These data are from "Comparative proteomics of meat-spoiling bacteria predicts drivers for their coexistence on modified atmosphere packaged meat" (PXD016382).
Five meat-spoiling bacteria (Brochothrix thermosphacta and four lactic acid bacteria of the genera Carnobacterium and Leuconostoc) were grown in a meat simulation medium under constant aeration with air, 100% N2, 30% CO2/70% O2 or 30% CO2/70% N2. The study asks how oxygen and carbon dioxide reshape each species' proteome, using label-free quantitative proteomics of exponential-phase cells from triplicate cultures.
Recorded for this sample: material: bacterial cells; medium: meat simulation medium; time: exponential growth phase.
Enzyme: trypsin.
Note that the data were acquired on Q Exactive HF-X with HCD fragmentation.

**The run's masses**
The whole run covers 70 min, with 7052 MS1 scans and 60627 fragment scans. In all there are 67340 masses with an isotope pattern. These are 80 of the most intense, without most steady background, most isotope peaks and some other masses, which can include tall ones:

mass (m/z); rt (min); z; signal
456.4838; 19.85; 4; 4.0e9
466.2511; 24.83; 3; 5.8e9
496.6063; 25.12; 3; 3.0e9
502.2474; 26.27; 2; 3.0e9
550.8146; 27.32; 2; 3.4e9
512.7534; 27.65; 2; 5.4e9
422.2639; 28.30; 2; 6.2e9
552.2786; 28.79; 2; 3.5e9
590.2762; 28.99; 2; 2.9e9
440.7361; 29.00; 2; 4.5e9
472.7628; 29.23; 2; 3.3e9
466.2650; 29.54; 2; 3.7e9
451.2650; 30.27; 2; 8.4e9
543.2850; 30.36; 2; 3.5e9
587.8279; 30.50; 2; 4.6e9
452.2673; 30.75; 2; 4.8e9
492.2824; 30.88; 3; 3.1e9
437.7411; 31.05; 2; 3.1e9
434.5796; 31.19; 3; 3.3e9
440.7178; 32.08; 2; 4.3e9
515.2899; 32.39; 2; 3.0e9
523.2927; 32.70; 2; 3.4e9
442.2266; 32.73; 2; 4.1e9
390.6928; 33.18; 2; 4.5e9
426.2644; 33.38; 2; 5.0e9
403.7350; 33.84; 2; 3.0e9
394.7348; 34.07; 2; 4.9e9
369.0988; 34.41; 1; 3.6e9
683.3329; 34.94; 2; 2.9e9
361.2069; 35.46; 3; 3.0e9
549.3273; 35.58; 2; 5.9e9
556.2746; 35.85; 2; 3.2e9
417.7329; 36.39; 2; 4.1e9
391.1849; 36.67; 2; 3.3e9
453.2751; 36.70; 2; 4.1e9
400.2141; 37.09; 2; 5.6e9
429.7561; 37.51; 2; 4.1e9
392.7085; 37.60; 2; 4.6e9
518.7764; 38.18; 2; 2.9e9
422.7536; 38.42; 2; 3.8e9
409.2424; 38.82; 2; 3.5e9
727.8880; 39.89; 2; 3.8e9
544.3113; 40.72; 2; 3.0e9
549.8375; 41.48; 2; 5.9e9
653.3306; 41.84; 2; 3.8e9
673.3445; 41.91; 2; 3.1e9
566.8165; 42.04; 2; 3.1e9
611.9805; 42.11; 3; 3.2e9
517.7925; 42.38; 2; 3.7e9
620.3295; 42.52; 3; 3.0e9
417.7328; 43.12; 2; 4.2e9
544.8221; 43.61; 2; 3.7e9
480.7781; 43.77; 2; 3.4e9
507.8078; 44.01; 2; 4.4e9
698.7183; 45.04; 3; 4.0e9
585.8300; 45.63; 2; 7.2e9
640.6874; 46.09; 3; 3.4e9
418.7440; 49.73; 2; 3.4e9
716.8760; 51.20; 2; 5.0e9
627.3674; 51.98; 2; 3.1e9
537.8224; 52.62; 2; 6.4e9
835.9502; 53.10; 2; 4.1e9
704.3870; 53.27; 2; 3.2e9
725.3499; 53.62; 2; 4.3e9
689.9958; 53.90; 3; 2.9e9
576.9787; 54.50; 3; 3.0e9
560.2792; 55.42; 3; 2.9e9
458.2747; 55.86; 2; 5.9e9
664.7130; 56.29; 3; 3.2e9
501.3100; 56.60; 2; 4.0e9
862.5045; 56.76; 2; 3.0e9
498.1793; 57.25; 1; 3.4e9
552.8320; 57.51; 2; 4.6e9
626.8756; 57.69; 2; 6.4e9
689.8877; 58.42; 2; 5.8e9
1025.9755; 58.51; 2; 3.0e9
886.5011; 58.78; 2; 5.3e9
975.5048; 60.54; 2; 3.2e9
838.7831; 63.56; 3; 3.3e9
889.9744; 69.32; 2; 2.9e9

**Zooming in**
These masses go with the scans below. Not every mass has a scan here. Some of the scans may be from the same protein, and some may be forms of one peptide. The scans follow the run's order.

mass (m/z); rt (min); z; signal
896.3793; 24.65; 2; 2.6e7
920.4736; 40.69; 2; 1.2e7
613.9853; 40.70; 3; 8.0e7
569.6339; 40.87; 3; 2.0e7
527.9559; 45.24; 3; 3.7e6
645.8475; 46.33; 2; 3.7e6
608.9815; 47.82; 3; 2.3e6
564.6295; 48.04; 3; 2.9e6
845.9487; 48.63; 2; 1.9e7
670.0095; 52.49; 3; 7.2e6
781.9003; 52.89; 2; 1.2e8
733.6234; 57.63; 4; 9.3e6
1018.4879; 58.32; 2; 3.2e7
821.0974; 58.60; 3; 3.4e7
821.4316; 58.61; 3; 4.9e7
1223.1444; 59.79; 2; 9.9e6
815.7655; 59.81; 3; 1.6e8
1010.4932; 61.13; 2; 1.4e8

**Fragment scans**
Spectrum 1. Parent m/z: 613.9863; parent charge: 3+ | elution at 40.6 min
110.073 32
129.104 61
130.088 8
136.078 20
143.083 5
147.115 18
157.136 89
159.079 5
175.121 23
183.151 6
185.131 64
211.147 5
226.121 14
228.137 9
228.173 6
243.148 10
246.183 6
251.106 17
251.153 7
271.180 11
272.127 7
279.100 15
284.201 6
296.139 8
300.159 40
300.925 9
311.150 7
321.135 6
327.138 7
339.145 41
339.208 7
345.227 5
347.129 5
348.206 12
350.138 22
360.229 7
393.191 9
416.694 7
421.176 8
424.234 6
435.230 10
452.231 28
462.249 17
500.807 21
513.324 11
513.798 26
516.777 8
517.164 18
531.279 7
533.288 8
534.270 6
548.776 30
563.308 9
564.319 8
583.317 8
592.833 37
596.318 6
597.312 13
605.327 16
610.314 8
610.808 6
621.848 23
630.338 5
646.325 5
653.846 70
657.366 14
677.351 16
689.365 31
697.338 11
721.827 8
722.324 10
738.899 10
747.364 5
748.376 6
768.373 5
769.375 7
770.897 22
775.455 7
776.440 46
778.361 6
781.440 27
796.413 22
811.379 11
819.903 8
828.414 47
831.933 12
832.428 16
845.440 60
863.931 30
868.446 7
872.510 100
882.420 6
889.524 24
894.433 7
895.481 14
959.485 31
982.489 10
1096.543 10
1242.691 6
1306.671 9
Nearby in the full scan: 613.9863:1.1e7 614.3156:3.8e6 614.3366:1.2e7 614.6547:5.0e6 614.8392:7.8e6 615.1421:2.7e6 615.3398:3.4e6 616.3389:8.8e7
Hits:
#1 LADYAPLHNPANAM[+15.9949]GIR - 99%
Source protein: Acetate kinase (ackA, A0AB35G0G8)
Peak assignments: 157.14 [a2] | 653.85 [y12²⁺] | 185.13 [b2] | 845.44 [y8] | 828.41 [y15²⁺] | 300.16 [b3] | 110.07 [H immonium] | 689.37 [y13²⁺] | 959.49 [y9] | 863.93 [y16²⁺] | 548.78 [y10²⁺] | 781.44 [y8-CH4SO] | 621.85 [y12-CH4SO²⁺] | 175.12 [y1] | 796.41 [y15-CH4SO²⁺] | 770.90 [y14²⁺] | 350.14 [internal ADY] | 136.08 [Y immonium] | 462.25 [internal PLHN] | 832.43 [y16-CH4SO²⁺ isotope] | 677.35 [y6] | 657.37 [y13-CH4SO²⁺] | 895.48 [y9-CH4SO] | 831.93 [y16-CH4SO²⁺] | 348.21 [internal PLH] | 271.18 [y2-NH3] | 1096.54 [y10] | 738.90 [y14-CH4SO²⁺] | 563.31 [y5] | 819.90 [y15-NH3²⁺] | 421.18 [internal ADYA] | 516.78 [y10-CH4SO²⁺] | 1242.69 [y12-CH4SO] | 345.23 [y3]

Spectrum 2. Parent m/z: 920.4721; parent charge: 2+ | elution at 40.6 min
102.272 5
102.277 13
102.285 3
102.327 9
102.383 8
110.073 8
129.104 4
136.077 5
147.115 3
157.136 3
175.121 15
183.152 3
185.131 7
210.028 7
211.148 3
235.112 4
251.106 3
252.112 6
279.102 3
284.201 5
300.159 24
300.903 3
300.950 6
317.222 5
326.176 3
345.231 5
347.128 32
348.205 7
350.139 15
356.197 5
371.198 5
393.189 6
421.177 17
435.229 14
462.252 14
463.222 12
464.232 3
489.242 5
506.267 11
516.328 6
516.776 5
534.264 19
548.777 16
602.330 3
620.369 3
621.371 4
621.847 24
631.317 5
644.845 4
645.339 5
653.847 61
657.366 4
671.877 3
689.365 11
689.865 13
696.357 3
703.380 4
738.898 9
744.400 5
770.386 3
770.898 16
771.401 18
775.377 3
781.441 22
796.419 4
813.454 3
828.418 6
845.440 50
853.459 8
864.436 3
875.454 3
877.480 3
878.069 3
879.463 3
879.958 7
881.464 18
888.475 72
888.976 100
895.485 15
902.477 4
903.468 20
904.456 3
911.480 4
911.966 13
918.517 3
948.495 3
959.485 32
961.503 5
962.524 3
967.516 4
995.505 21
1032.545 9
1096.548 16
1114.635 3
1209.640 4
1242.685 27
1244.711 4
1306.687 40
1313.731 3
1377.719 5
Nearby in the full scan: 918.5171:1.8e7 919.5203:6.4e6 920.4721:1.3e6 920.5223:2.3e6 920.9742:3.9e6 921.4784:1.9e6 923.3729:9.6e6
Same neutral mass as scan 1, in a different charge state and at about the same time. The peaks in common include scan 1's y3, y8, y9, y10, y10²⁺, y12²⁺, y13²⁺ and y14²⁺.
Hits:
#1 LADYAPLHNPANAM[+15.9949]GIR - 99%
Source protein: Acetate kinase (ackA, A0AB35G0G8)
Peak assignments: 888.98 [prec-CH4SO²⁺ isotope] | 888.48 [prec-CH4SO²⁺] | 653.85 [y12²⁺] | 845.44 [y8] | 1306.69 [y12] | 959.49 [y9] | 1242.69 [y12-CH4SO] | 621.85 [y12-CH4SO²⁺] | 300.16 [b3] | 781.44 [y8-CH4SO] | 995.51 [b9] | 534.26 [b5] | 881.46 [b8] | 771.40 [y14²⁺ isotope] | 421.18 [internal ADYA] | 548.78 [y10²⁺] | 1096.55 [y10] | 770.90 [y14²⁺] | 175.12 [y1] | 895.49 [y9-CH4SO] | 350.14 [internal ADY] | 435.23 [a4] | 462.25 [internal PLHN] | 911.97 [prec-NH3²⁺] | 689.87 [y13²⁺ isotope] | 463.22 [b4] | 689.37 [y13²⁺] | 506.27 [a5] | 1032.55 [y10-CH4SO] | 738.90 [y14-CH4SO²⁺] | 110.07 [H immonium] | 185.13 [b2] | 348.21 [internal PLH] | 828.42 [y8-NH3] | 631.32 [b6] | 516.78 [y10-CH4SO²⁺] | 345.23 [y3] | 1377.72 [y13] | 744.40 [b7] | 645.34 [y12-NH3²⁺] | 136.08 [Y immonium] | 967.52 [a9] | 657.37 [y13-CH4SO²⁺] | 1209.64 [y11] | 1313.73 [y13-CH4SO] | 157.14 [a2]

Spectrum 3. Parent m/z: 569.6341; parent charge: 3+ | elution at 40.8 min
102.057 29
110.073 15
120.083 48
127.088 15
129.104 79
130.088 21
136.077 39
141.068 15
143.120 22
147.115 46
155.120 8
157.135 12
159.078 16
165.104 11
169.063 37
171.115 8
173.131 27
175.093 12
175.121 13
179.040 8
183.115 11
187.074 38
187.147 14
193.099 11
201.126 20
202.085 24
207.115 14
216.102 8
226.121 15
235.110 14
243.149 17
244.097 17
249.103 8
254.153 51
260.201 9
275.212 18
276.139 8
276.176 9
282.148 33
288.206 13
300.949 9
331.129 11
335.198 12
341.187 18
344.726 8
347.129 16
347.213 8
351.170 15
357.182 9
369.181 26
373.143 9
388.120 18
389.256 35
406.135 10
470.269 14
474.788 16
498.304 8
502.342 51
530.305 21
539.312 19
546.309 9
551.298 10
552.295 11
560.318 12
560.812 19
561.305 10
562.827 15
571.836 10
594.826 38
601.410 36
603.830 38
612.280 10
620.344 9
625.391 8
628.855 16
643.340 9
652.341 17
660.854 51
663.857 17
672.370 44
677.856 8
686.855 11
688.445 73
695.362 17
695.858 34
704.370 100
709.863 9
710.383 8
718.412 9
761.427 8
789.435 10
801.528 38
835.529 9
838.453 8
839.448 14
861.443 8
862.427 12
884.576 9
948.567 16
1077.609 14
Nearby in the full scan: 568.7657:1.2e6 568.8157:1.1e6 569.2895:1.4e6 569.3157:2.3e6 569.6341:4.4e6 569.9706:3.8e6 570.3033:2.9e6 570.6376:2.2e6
Hits:
#1 EGLSNEEM[+15.9949]LSVLNKK - 99%
Source protein: Acetate kinase (ackA, A0AB35G0G8)
Peak assignments: 704.37 [y12²⁺] | 129.10 [y1-H2O] | 688.45 [y6] | 502.34 [y4] | 660.85 [y11²⁺] | 147.12 [y1] | 672.37 [y12-CH4SO²⁺] | 594.83 [y10-H2O²⁺] | 603.83 [y10²⁺] | 801.53 [y7] | 187.07 [b2] | 169.06 [b2-H2O] | 601.41 [y5] | 389.26 [y3] | 695.86 [y12-NH3²⁺] | 282.15 [b3-H2O] | 102.06 [a1] | 173.13 [internal LS-CO] | 369.18 [b4-H2O] | 202.09 [internal SN] | 143.12 [internal GL-CO] | 130.09 [y1-NH3] | 530.31 [y9-H2O²⁺] | 201.13 [internal LS] | 539.31 [y9²⁺] | 275.21 [y2] | 388.12 [internal EEM[+15.9949]-H2O] | 244.10 [internal NE] | 243.15 [internal NK] | 695.36 [y12-H2O²⁺] | 652.34 [y11-NH3²⁺] | 948.57 [y8] | 474.79 [y8²⁺] | 628.86 [y11-CH4SO²⁺] | 159.08 [a2] | 1077.61 [y9] | 183.12 [internal LS-H2O] | 331.13 [internal SNE] | 571.84 [y10-CH4SO²⁺] | 406.14 [internal EEM[+15.9949]] | 373.14 [internal NEE] | 344.73 [y6²⁺] | 216.10 [internal NE-CO] | 171.12 [internal GL]

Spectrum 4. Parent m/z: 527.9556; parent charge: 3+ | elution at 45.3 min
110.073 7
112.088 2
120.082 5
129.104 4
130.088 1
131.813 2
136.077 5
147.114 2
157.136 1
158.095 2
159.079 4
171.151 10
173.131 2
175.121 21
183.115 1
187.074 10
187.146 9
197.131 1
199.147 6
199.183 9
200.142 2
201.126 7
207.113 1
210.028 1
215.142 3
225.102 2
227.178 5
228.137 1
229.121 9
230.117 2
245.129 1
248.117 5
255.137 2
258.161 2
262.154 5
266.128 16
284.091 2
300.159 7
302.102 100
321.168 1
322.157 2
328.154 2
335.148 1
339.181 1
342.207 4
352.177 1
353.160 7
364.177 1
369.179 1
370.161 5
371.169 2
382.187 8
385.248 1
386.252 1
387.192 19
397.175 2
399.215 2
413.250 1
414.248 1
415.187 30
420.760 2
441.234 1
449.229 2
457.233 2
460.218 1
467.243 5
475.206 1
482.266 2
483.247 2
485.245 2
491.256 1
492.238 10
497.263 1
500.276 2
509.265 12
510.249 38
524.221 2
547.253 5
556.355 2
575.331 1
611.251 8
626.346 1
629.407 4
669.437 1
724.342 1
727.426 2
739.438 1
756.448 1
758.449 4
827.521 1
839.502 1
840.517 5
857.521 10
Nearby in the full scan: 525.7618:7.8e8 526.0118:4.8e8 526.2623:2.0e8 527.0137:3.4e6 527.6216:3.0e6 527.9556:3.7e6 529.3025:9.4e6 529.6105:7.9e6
Hits:
#1 KSGLLGLSTISSDM[+15.9949]R with an M+1 precursor - 45%
#2 KSGLLGISTISSDM[+15.9949]R with an M+1 precursor - 45%
The sequence fits with Ile and with Leu.
Source protein: Acetate kinase (ackA, A0AB35G0G8)
Peak assignments (first sequence): 175.12 [y1] | 857.52 [b9] | 611.25 [y5] | 547.25 [y5-CH4SO] | 556.36 [b6] | 322.16 [y2] | 258.16 [y2-CH4SO] | 112.09 [R-NH3 immonium] | 524.22 [y4] | 158.10 [y1-NH3] | 839.50 [b9-H2O] | 386.25 [b4] | 669.44 [b7] | 724.34 [y6] | 739.44 [b8-NH3] | 460.22 [y4-CH4SO]

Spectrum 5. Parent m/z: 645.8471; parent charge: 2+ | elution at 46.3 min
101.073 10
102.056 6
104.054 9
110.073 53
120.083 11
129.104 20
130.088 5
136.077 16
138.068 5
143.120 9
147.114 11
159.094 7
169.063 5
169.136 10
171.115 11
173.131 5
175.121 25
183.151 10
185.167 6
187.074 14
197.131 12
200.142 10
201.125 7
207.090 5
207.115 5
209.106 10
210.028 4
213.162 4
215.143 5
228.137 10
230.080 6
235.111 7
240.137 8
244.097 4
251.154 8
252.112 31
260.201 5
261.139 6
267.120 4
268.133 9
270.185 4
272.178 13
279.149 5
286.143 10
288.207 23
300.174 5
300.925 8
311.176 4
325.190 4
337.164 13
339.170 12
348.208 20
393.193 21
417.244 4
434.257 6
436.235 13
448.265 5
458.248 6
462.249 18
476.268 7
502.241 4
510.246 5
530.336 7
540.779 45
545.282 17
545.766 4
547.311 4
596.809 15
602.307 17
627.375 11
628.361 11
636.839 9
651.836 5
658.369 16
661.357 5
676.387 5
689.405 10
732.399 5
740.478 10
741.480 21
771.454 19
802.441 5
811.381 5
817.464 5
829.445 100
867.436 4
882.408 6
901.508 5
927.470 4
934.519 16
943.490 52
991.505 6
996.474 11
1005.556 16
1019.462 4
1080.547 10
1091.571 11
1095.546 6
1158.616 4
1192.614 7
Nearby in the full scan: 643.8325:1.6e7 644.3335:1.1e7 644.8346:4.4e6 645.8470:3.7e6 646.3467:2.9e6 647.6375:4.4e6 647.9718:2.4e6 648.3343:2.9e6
Hits:
#1 PLHNPANAMGIR - 99%
Source protein: Acetate kinase (ackA, A0AB35G0G8)
Peak assignments: 829.45 [y8] | 110.07 [H immonium] | 943.49 [y9] | 540.78 [y10²⁺] | 175.12 [y1] | 288.21 [y2] | 348.21 [b3] | 462.25 [b4] | 183.15 [a2] | 1080.55 [y10] | 104.05 [M immonium] | 636.84 [prec-H2O²⁺] | 476.27 [y4] | 434.26 [a4] | 732.40 [y7] | 661.36 [y6] | 547.31 [y5]

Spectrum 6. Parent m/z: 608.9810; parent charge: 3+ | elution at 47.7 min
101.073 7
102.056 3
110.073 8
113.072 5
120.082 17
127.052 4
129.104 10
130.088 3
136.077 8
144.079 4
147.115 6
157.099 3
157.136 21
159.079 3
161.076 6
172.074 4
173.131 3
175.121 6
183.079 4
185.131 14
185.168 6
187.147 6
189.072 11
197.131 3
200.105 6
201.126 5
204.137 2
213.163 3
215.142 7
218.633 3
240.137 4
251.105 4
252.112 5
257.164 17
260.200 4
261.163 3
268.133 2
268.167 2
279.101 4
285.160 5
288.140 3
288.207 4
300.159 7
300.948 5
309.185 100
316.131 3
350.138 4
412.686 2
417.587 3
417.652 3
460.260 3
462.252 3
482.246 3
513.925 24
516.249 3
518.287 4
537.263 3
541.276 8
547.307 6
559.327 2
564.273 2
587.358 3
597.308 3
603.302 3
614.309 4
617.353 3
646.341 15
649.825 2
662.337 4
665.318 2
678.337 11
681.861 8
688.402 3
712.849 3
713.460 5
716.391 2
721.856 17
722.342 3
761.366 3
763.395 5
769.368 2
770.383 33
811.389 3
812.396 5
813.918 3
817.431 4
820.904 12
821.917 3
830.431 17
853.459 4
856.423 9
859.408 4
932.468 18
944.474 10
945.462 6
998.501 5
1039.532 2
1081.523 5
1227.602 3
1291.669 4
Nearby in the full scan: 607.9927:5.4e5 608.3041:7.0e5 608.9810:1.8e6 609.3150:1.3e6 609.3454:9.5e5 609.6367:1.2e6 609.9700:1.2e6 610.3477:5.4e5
Compared with scan 2, the neutral mass is about 15.01 Da lighter. Shared peaks include that scan's b2, b3 and y1. Moved by the same mass, divided by the ion's charge: that scan's y8 to 830.43, y9 to 944.47, y10 to 1081.52, y10²⁺ to 541.28, y12 to 1291.67.
Hits:
#1 LADYAPLHNPAN[+0.9840]AMGIR - 99%
Source protein: Acetate kinase (ackA, A0AB35G0G8)
Peak assignments: 157.14 [a2] | 830.43 [y8] | 646.34 [y12²⁺] | 185.13 [b2] | 820.90 [y15²⁺] | 944.47 [y9] | 856.42 [y16²⁺] | 681.86 [y13²⁺] | 136.08 [Y immonium] | 541.28 [y10²⁺] | 110.07 [H immonium] | 300.16 [b3] | 547.31 [y5] | 175.12 [y1] | 763.40 [y14²⁺] | 812.40 [y15-NH3²⁺] | 1081.52 [y10] | 1291.67 [y12] | 350.14 [internal ADY] | 288.21 [y2] | 662.34 [y6] | 462.25 [internal PLHN] | 603.30 [prec-NH3³⁺] | 516.25 [b5-H2O] | 769.37 [b15²⁺]

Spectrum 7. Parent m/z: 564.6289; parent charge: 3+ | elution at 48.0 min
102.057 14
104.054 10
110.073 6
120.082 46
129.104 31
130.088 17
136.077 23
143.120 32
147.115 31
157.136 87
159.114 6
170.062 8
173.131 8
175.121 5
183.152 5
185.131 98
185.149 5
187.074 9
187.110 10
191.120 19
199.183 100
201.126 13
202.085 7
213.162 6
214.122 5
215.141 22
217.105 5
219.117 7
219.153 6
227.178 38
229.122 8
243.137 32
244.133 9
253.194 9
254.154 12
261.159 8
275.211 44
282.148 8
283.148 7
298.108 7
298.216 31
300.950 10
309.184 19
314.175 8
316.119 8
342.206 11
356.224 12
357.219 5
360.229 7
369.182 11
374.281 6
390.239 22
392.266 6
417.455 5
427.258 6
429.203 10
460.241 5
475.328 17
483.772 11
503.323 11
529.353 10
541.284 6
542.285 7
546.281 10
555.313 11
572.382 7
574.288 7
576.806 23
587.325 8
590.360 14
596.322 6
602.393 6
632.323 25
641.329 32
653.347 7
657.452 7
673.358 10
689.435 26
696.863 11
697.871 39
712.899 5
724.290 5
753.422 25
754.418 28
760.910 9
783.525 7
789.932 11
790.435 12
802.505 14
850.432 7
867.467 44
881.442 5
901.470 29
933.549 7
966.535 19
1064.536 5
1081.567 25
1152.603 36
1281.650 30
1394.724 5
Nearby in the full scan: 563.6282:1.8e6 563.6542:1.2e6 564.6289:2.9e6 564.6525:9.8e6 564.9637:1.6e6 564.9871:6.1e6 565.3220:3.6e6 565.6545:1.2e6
Compared with scan 3, the neutral mass is about 15.02 Da lighter. The peaks in common include scan 3's b2, y1 and y2. Moved by the same mass, divided by the ion's charge: that scan's y8 to 933.55, y10²⁺ to 596.32, y11²⁺ to 653.35, y12²⁺ to 696.86.
Hits:
#1 EGLSNEEMLSVLN[+0.9840]KK - 90%
Source protein: Acetate kinase (ackA, A0AB35G0G8)
Peak assignments: 275.21 [y2] | 129.10 [y1-H2O] | 147.12 [y1] | 390.24 [y3] | 130.09 [y1-NH3] | 802.51 [y7] | 102.06 [a1] | 696.86 [y12²⁺] | 369.18 [b4-H2O] | 503.32 [y4] | 104.05 [M immonium] | 187.11 [y3-NH3²⁺] | 187.07 [b2] | 587.33 [y10-H2O²⁺] | 282.15 [b3-H2O] | 653.35 [y11²⁺] | 933.55 [y8] | 602.39 [y5] | 596.32 [y10²⁺]

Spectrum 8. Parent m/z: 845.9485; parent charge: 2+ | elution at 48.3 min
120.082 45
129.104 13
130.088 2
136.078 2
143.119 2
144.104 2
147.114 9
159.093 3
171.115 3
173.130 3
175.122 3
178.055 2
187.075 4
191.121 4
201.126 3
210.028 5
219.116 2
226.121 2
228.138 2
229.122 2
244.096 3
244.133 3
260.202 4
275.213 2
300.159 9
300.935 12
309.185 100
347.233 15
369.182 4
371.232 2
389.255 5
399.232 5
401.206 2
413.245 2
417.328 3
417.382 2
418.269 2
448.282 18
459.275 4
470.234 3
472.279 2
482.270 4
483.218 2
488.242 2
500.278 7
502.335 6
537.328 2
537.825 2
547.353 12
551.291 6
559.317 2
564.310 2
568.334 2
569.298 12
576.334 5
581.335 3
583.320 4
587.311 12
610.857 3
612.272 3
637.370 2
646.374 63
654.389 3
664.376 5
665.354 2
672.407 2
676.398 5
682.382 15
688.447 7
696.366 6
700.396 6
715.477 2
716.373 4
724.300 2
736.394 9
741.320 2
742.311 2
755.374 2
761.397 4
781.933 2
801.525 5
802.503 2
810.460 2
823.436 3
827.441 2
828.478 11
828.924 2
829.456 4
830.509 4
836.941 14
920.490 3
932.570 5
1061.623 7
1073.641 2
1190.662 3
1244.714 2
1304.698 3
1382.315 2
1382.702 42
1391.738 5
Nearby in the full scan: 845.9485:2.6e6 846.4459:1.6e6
Relative to scan 7, the neutral mass is about 0.98 Da lighter. Shared peaks include that scan's b2, y1 and y2. Moved by the same mass, divided by the ion's charge: that scan's y3 to 389.26, y4 to 502.34, y7 to 801.53, y8 to 932.57, y12²⁺ to 696.37.
Hits:
#1 EGLSNEEMLSVLNKK - 99%
Source protein: Acetate kinase (ackA, A0AB35G0G8)
Peak assignments: 836.94 [prec-H2O²⁺] | 129.10 [y1-H2O] | 587.31 [y10-NH3²⁺] | 300.16 [b3] | 147.11 [y1] | 1061.62 [y9] | 688.45 [y6] | 696.37 [y12²⁺] | 502.34 [y4] | 801.53 [y7] | 389.26 [y3] | 932.57 [y8] | 1391.74 [y12] | 187.08 [b2] | 369.18 [b4-H2O] | 1304.70 [y11] | 612.27 [b6-H2O] | 1190.66 [y10] | 275.21 [y2] | 741.32 [b7-H2O] | 742.31 [b7-NH3] | 483.22 [b5-H2O] | 130.09 [y1-NH3]

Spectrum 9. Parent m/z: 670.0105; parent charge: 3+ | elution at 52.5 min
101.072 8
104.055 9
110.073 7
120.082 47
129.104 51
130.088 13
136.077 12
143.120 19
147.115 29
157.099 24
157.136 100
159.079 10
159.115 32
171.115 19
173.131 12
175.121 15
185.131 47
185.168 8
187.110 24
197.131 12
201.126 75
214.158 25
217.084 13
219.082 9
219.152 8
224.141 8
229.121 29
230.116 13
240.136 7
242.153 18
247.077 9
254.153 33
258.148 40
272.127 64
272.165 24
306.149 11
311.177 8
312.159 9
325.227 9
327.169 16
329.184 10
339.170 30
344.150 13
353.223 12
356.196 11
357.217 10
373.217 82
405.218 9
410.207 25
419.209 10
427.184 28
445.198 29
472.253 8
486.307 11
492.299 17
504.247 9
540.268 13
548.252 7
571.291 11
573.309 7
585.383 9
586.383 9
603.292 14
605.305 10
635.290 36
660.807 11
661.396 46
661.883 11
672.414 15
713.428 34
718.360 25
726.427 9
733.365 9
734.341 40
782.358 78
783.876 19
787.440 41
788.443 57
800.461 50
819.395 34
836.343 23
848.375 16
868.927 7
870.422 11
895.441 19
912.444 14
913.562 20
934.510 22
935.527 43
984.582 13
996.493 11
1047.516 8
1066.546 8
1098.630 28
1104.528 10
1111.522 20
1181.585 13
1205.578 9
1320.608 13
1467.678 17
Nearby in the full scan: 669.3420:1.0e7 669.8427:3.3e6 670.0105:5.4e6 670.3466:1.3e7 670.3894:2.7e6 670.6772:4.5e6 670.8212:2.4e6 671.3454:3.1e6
Hits:
#1 ALSVAVFDTSFHQTMPEK - 99%
Source protein: Acetate kinase (ackA, A0AB35G0G8)
Peak assignments: 157.14 [a2] | 373.22 [y3] | 129.10 [y1-H2O] | 120.08 [F immonium] | 185.13 [b2] | 734.34 [y12²⁺] | 258.15 [y2-H2O] | 819.40 [y14²⁺] | 254.15 [b3-H2O] | 147.12 [y1] | 187.11 [y3²⁺] | 272.17 [b3] | 783.88 [y13²⁺] | 1467.68 [y12] | 603.29 [y10²⁺] | 912.44 [y16²⁺] | 1320.61 [y11] | 130.09 [y1-NH3] | 353.22 [b4-H2O] | 870.42 [y7] | 660.81 [y11²⁺] | 357.22 [internal SVAV] | 1104.53 [y9] | 605.31 [y5] | 104.06 [M immonium] | 1205.58 [y10] | 733.37 [y6] | 101.07 [Q immonium] | 868.93 [y15²⁺] | 110.07 [H immonium]

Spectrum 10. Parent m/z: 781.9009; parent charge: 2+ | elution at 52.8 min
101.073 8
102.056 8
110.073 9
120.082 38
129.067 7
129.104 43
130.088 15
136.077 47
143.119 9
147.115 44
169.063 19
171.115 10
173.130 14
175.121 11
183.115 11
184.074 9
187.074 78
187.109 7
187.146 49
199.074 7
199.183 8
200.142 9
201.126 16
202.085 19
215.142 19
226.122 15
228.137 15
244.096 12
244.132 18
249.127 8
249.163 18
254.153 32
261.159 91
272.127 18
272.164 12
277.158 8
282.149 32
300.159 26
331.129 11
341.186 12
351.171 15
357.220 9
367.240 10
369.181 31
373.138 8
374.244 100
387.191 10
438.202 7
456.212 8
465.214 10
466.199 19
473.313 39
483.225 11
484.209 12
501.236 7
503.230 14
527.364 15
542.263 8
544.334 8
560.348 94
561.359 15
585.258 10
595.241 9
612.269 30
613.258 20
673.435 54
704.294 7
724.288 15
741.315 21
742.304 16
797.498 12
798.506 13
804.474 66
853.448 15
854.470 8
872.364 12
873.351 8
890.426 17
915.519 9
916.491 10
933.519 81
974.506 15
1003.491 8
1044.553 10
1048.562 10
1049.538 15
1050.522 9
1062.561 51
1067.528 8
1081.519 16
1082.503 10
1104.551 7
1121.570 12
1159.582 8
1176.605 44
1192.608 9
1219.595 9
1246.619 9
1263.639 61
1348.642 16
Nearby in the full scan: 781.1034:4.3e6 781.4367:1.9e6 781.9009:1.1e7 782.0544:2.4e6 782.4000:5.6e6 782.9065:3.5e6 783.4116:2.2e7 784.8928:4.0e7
Compared with scan 8, the neutral mass is about 128.10 Da lighter. The peaks in common include scan 8's b2, b3 and y1. Shifted by that mass: scan 8's y3 to 261.16 (y2 here), y4 to 374.24 (y3 here), y6 to 560.35 (y5 here), y7 to 673.44 (y6 here), y8 to 804.47 (y7 here).
Hits:
#1 EGLSNEEMLSVLNK - 99%
Source protein: Acetate kinase (ackA, A0AB35G0G8)
Peak assignments: 374.24 [y3] | 560.35 [y5] | 261.16 [y2] | 933.52 [y8] | 187.07 [b2] | 804.47 [y7] | 1263.64 [y11] | 673.44 [y6] | 1062.56 [y9] | 1176.61 [y10] | 147.12 [y1] | 129.10 [y1-H2O] | 473.31 [y4] | 282.15 [b3-H2O] | 369.18 [b4-H2O] | 612.27 [b6-H2O] | 300.16 [b3] | 741.32 [b7-H2O] | 613.26 [b6-NH3] | 202.09 [internal SN] | 169.06 [b2-H2O] | 244.13 [y2-NH3] | 201.13 [internal LS] | 742.30 [b7-NH3] | 130.09 [y1-NH3] | 228.14 [internal LN] | 173.13 [internal LS-CO] | 484.21 [b5-NH3] | 872.36 [b8-H2O] | 244.10 [internal NE] | 272.16 [a3] | 483.23 [b5-H2O] | 183.12 [internal LS-H2O] | 331.13 [internal SNE] | 1044.55 [y9-H2O] | 387.19 [b4] | 171.12 [internal GL] | 916.49 [y8-NH3] | 143.12 [internal GL-CO] | 200.14 [internal LN-CO] | 184.07 [internal SN-H2O] | 1246.62 [y11-NH3] | 357.22 [y3-NH3] | 373.14 [internal NEE] | 1159.58 [y10-NH3] | 102.06 [a1] | 501.24 [b5] | 187.11 [internal SV]
Probable co-eluting peptide: DGVVAFDGDIASLQR/2 at m/z 781.90, with 175.12 [y1] | 272.13 [b3] | 974.51 [y9] | 1121.57 [y10] | 1192.61 [y11]

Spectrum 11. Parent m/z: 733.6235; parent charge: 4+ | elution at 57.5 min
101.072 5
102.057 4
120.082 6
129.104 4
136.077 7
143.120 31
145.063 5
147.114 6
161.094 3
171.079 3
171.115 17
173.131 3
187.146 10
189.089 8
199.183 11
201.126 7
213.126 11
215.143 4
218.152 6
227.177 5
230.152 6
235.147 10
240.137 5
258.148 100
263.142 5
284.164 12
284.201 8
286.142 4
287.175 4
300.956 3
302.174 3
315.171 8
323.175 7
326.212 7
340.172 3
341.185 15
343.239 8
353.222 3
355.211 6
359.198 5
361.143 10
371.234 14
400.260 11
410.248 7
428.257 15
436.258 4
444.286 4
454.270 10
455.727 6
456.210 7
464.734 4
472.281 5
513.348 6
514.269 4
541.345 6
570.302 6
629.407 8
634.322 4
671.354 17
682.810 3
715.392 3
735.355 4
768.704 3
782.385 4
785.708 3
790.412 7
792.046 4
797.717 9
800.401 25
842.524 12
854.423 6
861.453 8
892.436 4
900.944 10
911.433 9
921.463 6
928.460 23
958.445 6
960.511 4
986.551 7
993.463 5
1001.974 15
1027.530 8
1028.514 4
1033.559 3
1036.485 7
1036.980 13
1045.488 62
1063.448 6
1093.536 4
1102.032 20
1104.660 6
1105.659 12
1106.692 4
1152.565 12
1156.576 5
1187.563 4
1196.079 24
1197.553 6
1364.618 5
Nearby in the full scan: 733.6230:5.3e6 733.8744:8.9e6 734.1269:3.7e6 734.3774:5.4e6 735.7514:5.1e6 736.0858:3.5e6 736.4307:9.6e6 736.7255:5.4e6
Hits:
#1 SGLLGISTISSDMRDLEEVQETNTHAK - 99%
Source protein: Acetate kinase (ackA, A0AB35G0G8)
Peak assignments: 258.15 [b3] | 1045.49 [y18²⁺] | 143.12 [internal GL-CO] | 800.40 [y7] | 1196.08 [y21²⁺] | 928.46 [y8] | 1102.03 [y19²⁺] | 171.12 [internal GL] | 671.35 [y6] | 1001.97 [y17²⁺] | 428.26 [b5] | 371.23 [b4] | 1036.98 [y18-NH3²⁺] | 1152.57 [y20²⁺] | 284.16 [internal IST-H2O] | 199.18 [internal LL-CO] | 400.26 [a5] | 900.94 [y15²⁺] | 187.15 [internal TI-CO] | 797.72 [y21³⁺] | 911.43 [y8-NH3] | 343.24 [a4] | 284.20 [internal GLL] | 1027.53 [y9] | 189.09 [internal ST] | 1036.49 [y18-H2O²⁺] | 201.13 [y2-NH3] | 410.25 [b5-H2O] | 355.21 [y3] | 513.35 [a6] | 570.30 [y5] | 541.35 [b6] | 218.15 [y2] | 854.42 [y23³⁺] | 230.15 [a3] | 147.11 [y1] | 455.73 [y8-H2O²⁺] | 958.45 [y16²⁺] | 227.18 [internal LL] | 240.14 [b3-H2O] | 101.07 [Q immonium] | 145.06 [b2] | 1156.58 [y10] | 993.46 [y17-NH3²⁺] | 359.20 [internal GIST] | 102.06 [E immonium] | 464.73 [y8²⁺] | 1187.56 [y21-NH3²⁺] | 782.39 [y7-H2O] | 129.10 [y1-H2O] | 215.14 [internal TI] | 514.27 [y9²⁺] | 892.44 [y15-NH3²⁺] | 768.70 [y20³⁺] | 171.08 [internal ST-H2O] | 302.17 [internal IST] | 161.09 [internal ST-CO] | 353.22 [b4-H2O]

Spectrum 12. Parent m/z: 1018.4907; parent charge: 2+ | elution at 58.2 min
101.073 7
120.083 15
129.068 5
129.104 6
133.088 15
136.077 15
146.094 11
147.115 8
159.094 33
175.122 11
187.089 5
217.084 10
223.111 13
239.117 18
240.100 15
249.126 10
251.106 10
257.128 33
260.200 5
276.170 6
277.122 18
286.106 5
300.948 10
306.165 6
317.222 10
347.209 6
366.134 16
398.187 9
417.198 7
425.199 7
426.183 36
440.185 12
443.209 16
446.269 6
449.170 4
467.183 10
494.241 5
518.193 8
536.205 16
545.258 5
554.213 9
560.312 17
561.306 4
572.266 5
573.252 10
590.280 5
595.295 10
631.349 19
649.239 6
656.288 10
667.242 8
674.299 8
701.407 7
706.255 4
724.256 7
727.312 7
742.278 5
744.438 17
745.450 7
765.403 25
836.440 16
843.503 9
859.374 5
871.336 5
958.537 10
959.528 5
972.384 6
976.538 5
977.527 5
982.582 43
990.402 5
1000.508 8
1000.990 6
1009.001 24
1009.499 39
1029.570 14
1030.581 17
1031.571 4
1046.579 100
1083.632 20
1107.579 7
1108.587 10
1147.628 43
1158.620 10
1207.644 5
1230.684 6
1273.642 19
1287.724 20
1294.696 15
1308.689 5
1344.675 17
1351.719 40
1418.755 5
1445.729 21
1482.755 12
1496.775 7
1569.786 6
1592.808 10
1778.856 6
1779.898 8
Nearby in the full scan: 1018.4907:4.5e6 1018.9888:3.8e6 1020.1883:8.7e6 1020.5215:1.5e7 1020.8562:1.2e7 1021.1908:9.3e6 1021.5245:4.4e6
Hits:
#1 SYDTSMGFTPLAGLTM[+15.9949]ATR - 99%
Source protein: Acetate kinase (ackA, A0AB35G0G8)
Peak assignments: 1046.58 [y10] | 1147.63 [y11] | 982.58 [y10-CH4SO] | 1351.72 [y13] | 765.40 [y7] | 1083.63 [y11-CH4SO] | 1287.72 [y13-CH4SO] | 836.44 [y8] | 366.13 [b3] | 536.21 [b5-H2O] | 1294.70 [y12] | 120.08 [F immonium] | 136.08 [Y immonium] | 223.11 [a2] | 1482.76 [y14] | 175.12 [y1] | 595.30 [y5] | 467.18 [b4] | 251.11 [b2] | 554.21 [b5] | 667.24 [b6-H2O] | 701.41 [y7-CH4SO] | 1569.79 [y15] | 276.17 [y2] | 972.38 [b9-H2O] | 347.21 [y3] | 1418.76 [y14-CH4SO] | 494.24 [y4] | 871.34 [b8-H2O] | 990.40 [b9] | 742.28 [b7] | 449.17 [b4-H2O]
Probable co-eluting peptide: QQWFTADEADVLANEGLK/2 at m/z 1018.01, with 147.12 [y1] | 257.13 [b2] | 260.20 [y2] | 317.22 [y3] | 443.21 [b3] | 446.27 [y4] | 560.31 [y5] | 590.28 [b4] | 631.35 [y6] | 744.44 [y7] | 843.50 [y8] | 958.54 [y9] | 1029.57 [y10] | 1158.62 [y11] | 1273.64 [y12] | 1344.68 [y13] | 1445.73 [y14] | 1592.81 [y15]

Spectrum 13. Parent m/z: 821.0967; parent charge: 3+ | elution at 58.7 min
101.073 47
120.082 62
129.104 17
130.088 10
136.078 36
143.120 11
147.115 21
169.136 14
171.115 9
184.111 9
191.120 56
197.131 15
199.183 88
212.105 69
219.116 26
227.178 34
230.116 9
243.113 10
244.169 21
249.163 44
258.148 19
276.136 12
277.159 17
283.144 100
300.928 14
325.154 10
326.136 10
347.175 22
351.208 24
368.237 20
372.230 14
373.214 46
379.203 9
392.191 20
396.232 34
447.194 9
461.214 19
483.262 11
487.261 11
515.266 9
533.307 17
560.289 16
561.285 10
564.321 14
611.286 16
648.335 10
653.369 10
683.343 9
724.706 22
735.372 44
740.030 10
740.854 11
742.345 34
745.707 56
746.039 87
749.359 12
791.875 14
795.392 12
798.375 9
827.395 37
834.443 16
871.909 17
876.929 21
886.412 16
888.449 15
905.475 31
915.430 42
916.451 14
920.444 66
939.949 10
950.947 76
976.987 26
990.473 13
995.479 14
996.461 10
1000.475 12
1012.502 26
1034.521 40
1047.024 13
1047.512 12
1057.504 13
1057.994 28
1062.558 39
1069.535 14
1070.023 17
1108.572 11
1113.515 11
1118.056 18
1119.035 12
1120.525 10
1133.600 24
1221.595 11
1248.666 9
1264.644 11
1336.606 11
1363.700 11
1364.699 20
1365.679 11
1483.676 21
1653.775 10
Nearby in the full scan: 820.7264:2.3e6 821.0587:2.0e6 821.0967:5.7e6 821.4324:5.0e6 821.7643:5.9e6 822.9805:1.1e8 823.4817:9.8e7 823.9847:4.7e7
Hits:
#1 LLPNALSVAVFDTSFHQTM[+15.9949]PEK - 99%
Source protein: Acetate kinase (ackA, A0AB35G0G8)
Peak assignments: 283.14 [internal PNA] | 199.18 [a2] | 746.04 [y20³⁺ isotope] | 920.44 [y16²⁺] | 120.08 [F immonium] | 745.71 [y20³⁺] | 101.07 [Q immonium] | 373.21 [y3] | 827.40 [y14²⁺] | 742.35 [y12²⁺] | 396.23 [internal LPNA] | 227.18 [b2] | 1012.50 [y18²⁺] | 976.99 [y17²⁺] | 876.93 [y15²⁺] | 147.12 [y1] | 1483.68 [y12] | 258.15 [y2-H2O] | 1118.06 [y20²⁺] | 129.10 [y1-H2O] | 611.29 [y10²⁺] | 888.45 [y16-CH4SO²⁺] | 791.88 [y13²⁺] | 1069.54 [y19²⁺] | 749.36 [y6] | 795.39 [y14-CH4SO²⁺] | 483.26 [internal PNALS] | 1336.61 [y11] | 130.09 [y1-NH3] | 1120.53 [y9] | 1653.78 [y14]
Probable co-eluting peptide: AFQNVASFDDTMVEAVSDETRK/3 at m/z 820.73, with 219.12 [b2] | 347.18 [b3] | 560.29 [b5] | 648.34 [y5] | 735.37 [y6] | 834.44 [y7] | 905.48 [y8] | 1034.52 [y9] | 1133.60 [y10] | 1264.64 [y11] | 1365.68 [y12]

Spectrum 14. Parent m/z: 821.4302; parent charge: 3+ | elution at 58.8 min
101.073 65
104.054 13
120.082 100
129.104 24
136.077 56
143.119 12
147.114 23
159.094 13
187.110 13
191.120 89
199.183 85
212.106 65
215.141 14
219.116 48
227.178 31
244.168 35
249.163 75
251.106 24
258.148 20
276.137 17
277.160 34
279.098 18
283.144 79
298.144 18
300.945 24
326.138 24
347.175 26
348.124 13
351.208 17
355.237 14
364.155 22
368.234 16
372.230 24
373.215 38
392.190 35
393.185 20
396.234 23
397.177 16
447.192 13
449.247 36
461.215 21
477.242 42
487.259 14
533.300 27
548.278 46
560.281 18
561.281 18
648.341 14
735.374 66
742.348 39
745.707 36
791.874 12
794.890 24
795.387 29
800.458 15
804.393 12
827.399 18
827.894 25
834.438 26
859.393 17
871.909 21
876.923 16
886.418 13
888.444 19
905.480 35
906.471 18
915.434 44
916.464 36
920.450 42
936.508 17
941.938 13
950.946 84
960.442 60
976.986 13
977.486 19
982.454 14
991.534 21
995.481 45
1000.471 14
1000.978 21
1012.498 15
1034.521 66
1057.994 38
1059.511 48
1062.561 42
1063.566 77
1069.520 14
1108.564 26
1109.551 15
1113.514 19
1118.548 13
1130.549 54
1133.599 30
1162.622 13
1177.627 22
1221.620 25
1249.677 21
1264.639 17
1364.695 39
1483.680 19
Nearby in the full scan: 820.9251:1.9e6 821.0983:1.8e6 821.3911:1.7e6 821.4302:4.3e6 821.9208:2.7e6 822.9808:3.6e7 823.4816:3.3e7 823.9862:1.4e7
Hits:
#1 LLPNALSVAVFDTSFHQTM[+15.9949]PEK with an M+1 precursor - 85%
#2 LLPN[+0.9840]ALSVAVFDTSFHQTM[+15.9949]PEK - 10%
Deamidation and a 13C precursor both add about 1 Da.
Source protein: Acetate kinase (ackA, A0AB35G0G8)
Peak assignments (first sequence): 120.08 [F immonium] | 199.18 [a2] | 101.07 [Q immonium] | 920.45 [y16²⁺] | 742.35 [y12²⁺] | 373.22 [y3] | 745.71 [y20³⁺] | 227.18 [b2] | 795.39 [y14-CH4SO²⁺] | 827.89 [y14²⁺ isotope] | 129.10 [y1-H2O] | 147.11 [y1] | 258.15 [y2-H2O] | 977.49 [y17²⁺ isotope] | 1483.68 [y12] | 888.44 [y16-CH4SO²⁺] | 827.40 [y14²⁺] | 876.92 [y15²⁺] | 1109.55 [y20-NH3²⁺] | 1012.50 [y18²⁺] | 1069.52 [y19²⁺] | 187.11 [y3²⁺] | 976.99 [y17²⁺] | 104.05 [M immonium] | 886.42 [y7] | 791.87 [y13²⁺]

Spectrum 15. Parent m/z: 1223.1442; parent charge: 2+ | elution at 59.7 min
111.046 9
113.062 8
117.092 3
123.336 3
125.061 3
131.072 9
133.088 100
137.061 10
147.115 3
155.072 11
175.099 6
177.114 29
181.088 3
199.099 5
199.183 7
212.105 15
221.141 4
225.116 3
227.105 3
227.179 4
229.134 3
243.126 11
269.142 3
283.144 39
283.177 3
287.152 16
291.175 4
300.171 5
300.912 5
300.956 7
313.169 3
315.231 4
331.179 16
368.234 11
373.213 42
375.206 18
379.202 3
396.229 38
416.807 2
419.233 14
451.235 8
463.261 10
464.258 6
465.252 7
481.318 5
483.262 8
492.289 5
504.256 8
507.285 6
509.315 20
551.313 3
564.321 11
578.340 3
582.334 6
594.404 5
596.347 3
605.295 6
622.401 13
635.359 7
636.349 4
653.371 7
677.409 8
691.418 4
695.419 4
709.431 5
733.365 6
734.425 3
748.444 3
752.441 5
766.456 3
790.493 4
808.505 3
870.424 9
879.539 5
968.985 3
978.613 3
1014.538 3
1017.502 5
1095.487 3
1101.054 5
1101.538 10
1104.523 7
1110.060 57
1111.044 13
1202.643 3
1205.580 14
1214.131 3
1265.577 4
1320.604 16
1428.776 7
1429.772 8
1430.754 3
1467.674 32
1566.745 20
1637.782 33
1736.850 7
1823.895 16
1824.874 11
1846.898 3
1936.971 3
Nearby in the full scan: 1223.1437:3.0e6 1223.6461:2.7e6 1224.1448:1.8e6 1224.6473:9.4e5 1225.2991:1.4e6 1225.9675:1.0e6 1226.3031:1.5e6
Compared with scan 13, the neutral mass is about 15.99 Da lighter. The peaks in common include that scan's b2, y1 and y3. Shifted by that mass: scan 13's y6 to 733.37, y9 to 1104.52, y11 to 1320.60, y12 to 1467.67, y14 to 1637.78.
Hits:
#1 LLPNALSVAVFDTSFHQTMPEK - 99%
Source protein: Acetate kinase (ackA, A0AB35G0G8)
Peak assignments: 1110.06 [y20²⁺] | 373.21 [y3] | 283.14 [internal PNA] | 396.23 [internal LPNA] | 1637.78 [y14] | 1467.67 [y12] | 1566.75 [y13] | 509.32 [b5] | 1823.90 [y16] | 1320.60 [y11] | 1205.58 [y10] | 622.40 [b6] | 1101.54 [y20-NH3²⁺] | 870.42 [y7] | 504.26 [y4] | 483.26 [internal PNALS] | 1429.77 [b14 isotope] | 199.18 [a2] | 1428.78 [b14] | 1104.52 [y9] | 1736.85 [y15] | 733.37 [y6] | 605.30 [y5] | 582.33 [internal PNALSV] | 1101.05 [y20-H2O²⁺] | 492.29 [b5-NH3] | 481.32 [a5] | 594.40 [a6] | 1017.50 [y8] | 709.43 [b7] | 879.54 [b9] | 790.49 [b8-H2O] | 227.18 [b2] | 691.42 [b7-H2O] | 1936.97 [y17] | 978.61 [b10] | 968.99 [y17²⁺] | 147.12 [y1] | 1214.13 [prec-H2O²⁺] | 808.51 [b8]

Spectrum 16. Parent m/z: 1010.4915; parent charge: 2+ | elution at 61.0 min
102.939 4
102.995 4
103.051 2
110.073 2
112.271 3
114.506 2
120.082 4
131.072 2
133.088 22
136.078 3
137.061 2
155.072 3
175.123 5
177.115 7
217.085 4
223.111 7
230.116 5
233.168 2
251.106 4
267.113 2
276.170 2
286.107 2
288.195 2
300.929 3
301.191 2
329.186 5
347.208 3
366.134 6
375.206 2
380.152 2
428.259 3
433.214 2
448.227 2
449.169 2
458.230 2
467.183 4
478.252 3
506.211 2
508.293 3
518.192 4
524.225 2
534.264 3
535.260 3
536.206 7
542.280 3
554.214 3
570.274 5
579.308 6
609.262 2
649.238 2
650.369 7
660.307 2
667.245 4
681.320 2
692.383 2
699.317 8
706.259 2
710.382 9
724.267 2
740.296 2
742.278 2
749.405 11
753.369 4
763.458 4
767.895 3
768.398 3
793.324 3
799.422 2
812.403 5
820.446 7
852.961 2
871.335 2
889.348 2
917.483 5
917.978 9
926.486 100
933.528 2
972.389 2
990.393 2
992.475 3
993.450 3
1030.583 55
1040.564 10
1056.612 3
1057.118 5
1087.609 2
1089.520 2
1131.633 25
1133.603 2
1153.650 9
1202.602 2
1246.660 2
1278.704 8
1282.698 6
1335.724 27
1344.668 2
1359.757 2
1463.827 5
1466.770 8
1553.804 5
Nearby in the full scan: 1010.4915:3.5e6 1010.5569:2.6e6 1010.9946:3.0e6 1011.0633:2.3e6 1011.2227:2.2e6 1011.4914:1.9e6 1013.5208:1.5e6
Relative to scan 12, the neutral mass is about 16.00 Da lighter. Recurring here: that scan's b3, b4, b5, b7, b9, y1, y2 and y3. Moved by the same mass: that scan's y4 to 478.25, y7 to 749.41, y8 to 820.45, y10 to 1030.58, y11 to 1131.63.
Hits:
#1 SYDTSMGFTPLAGLTMATR - 99%
Source protein: Acetate kinase (ackA, A0AB35G0G8)
Peak assignments: 1030.58 [y10] | 1335.72 [y13] | 1131.63 [y11] | 749.41 [y7] | 1278.70 [y12] | 1466.77 [y14] | 536.21 [b5-H2O] | 820.45 [y8] | 223.11 [a2] | 366.13 [b3] | 175.12 [y1] | 1553.80 [y15] | 120.08 [F immonium] | 251.11 [b2] | 467.18 [b4] | 667.25 [b6-H2O] | 347.21 [y3] | 554.21 [b5] | 136.08 [Y immonium] | 768.40 [y15-H2O²⁺] | 478.25 [y4] | 724.27 [b7-H2O] | 871.34 [b8-H2O] | 449.17 [b4-H2O] | 972.39 [b9-H2O] | 276.17 [y2] | 742.28 [b7] | 380.15 [internal YDT] | 990.39 [b9] | 889.35 [b8] | 692.38 [y6] | 933.53 [y9]

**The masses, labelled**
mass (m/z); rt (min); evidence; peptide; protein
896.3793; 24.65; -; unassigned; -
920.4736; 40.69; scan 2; LADYAPLHNPANAM[+15.9949]GIR; ackA
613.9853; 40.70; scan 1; LADYAPLHNPANAM[+15.9949]GIR; ackA
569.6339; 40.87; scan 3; EGLSNEEM[+15.9949]LSVLNKK; ackA
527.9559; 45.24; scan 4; KSGLLGLSTISSDM[+15.9949]R with an M+1 precursor (I or L uncertain); ackA
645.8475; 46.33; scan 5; PLHNPANAMGIR; ackA
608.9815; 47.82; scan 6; LADYAPLHNPAN[+0.9840]AMGIR; ackA
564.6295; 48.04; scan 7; EGLSNEEMLSVLN[+0.9840]KK; ackA
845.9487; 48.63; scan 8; EGLSNEEMLSVLNKK; ackA
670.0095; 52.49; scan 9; ALSVAVFDTSFHQTMPEK; ackA
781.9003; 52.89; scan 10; EGLSNEEMLSVLNK; ackA
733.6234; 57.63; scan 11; SGLLGISTISSDMRDLEEVQETNTHAK; ackA
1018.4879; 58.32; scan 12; SYDTSMGFTPLAGLTM[+15.9949]ATR; ackA
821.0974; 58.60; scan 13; LLPNALSVAVFDTSFHQTM[+15.9949]PEK; ackA
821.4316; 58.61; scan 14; LLPNALSVAVFDTSFHQTM[+15.9949]PEK with an M+1 precursor; ackA
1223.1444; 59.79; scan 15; LLPNALSVAVFDTSFHQTMPEK; ackA
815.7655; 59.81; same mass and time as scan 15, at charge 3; LLPNALSVAVFDTSFHQTMPEK; ackA
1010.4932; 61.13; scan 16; SYDTSMGFTPLAGLTMATR; ackA

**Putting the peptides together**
- Scans 1, 2, 3, 4, 5, 6, 7, 8, 9, 10, 11, 12, 13, 14, 15 and 16: 9 peptides of Acetate kinase (ackA, A0AB35G0G8). These scans cover residues 136-152, 157-178, 243-261 and 277-318 of its 415 residues.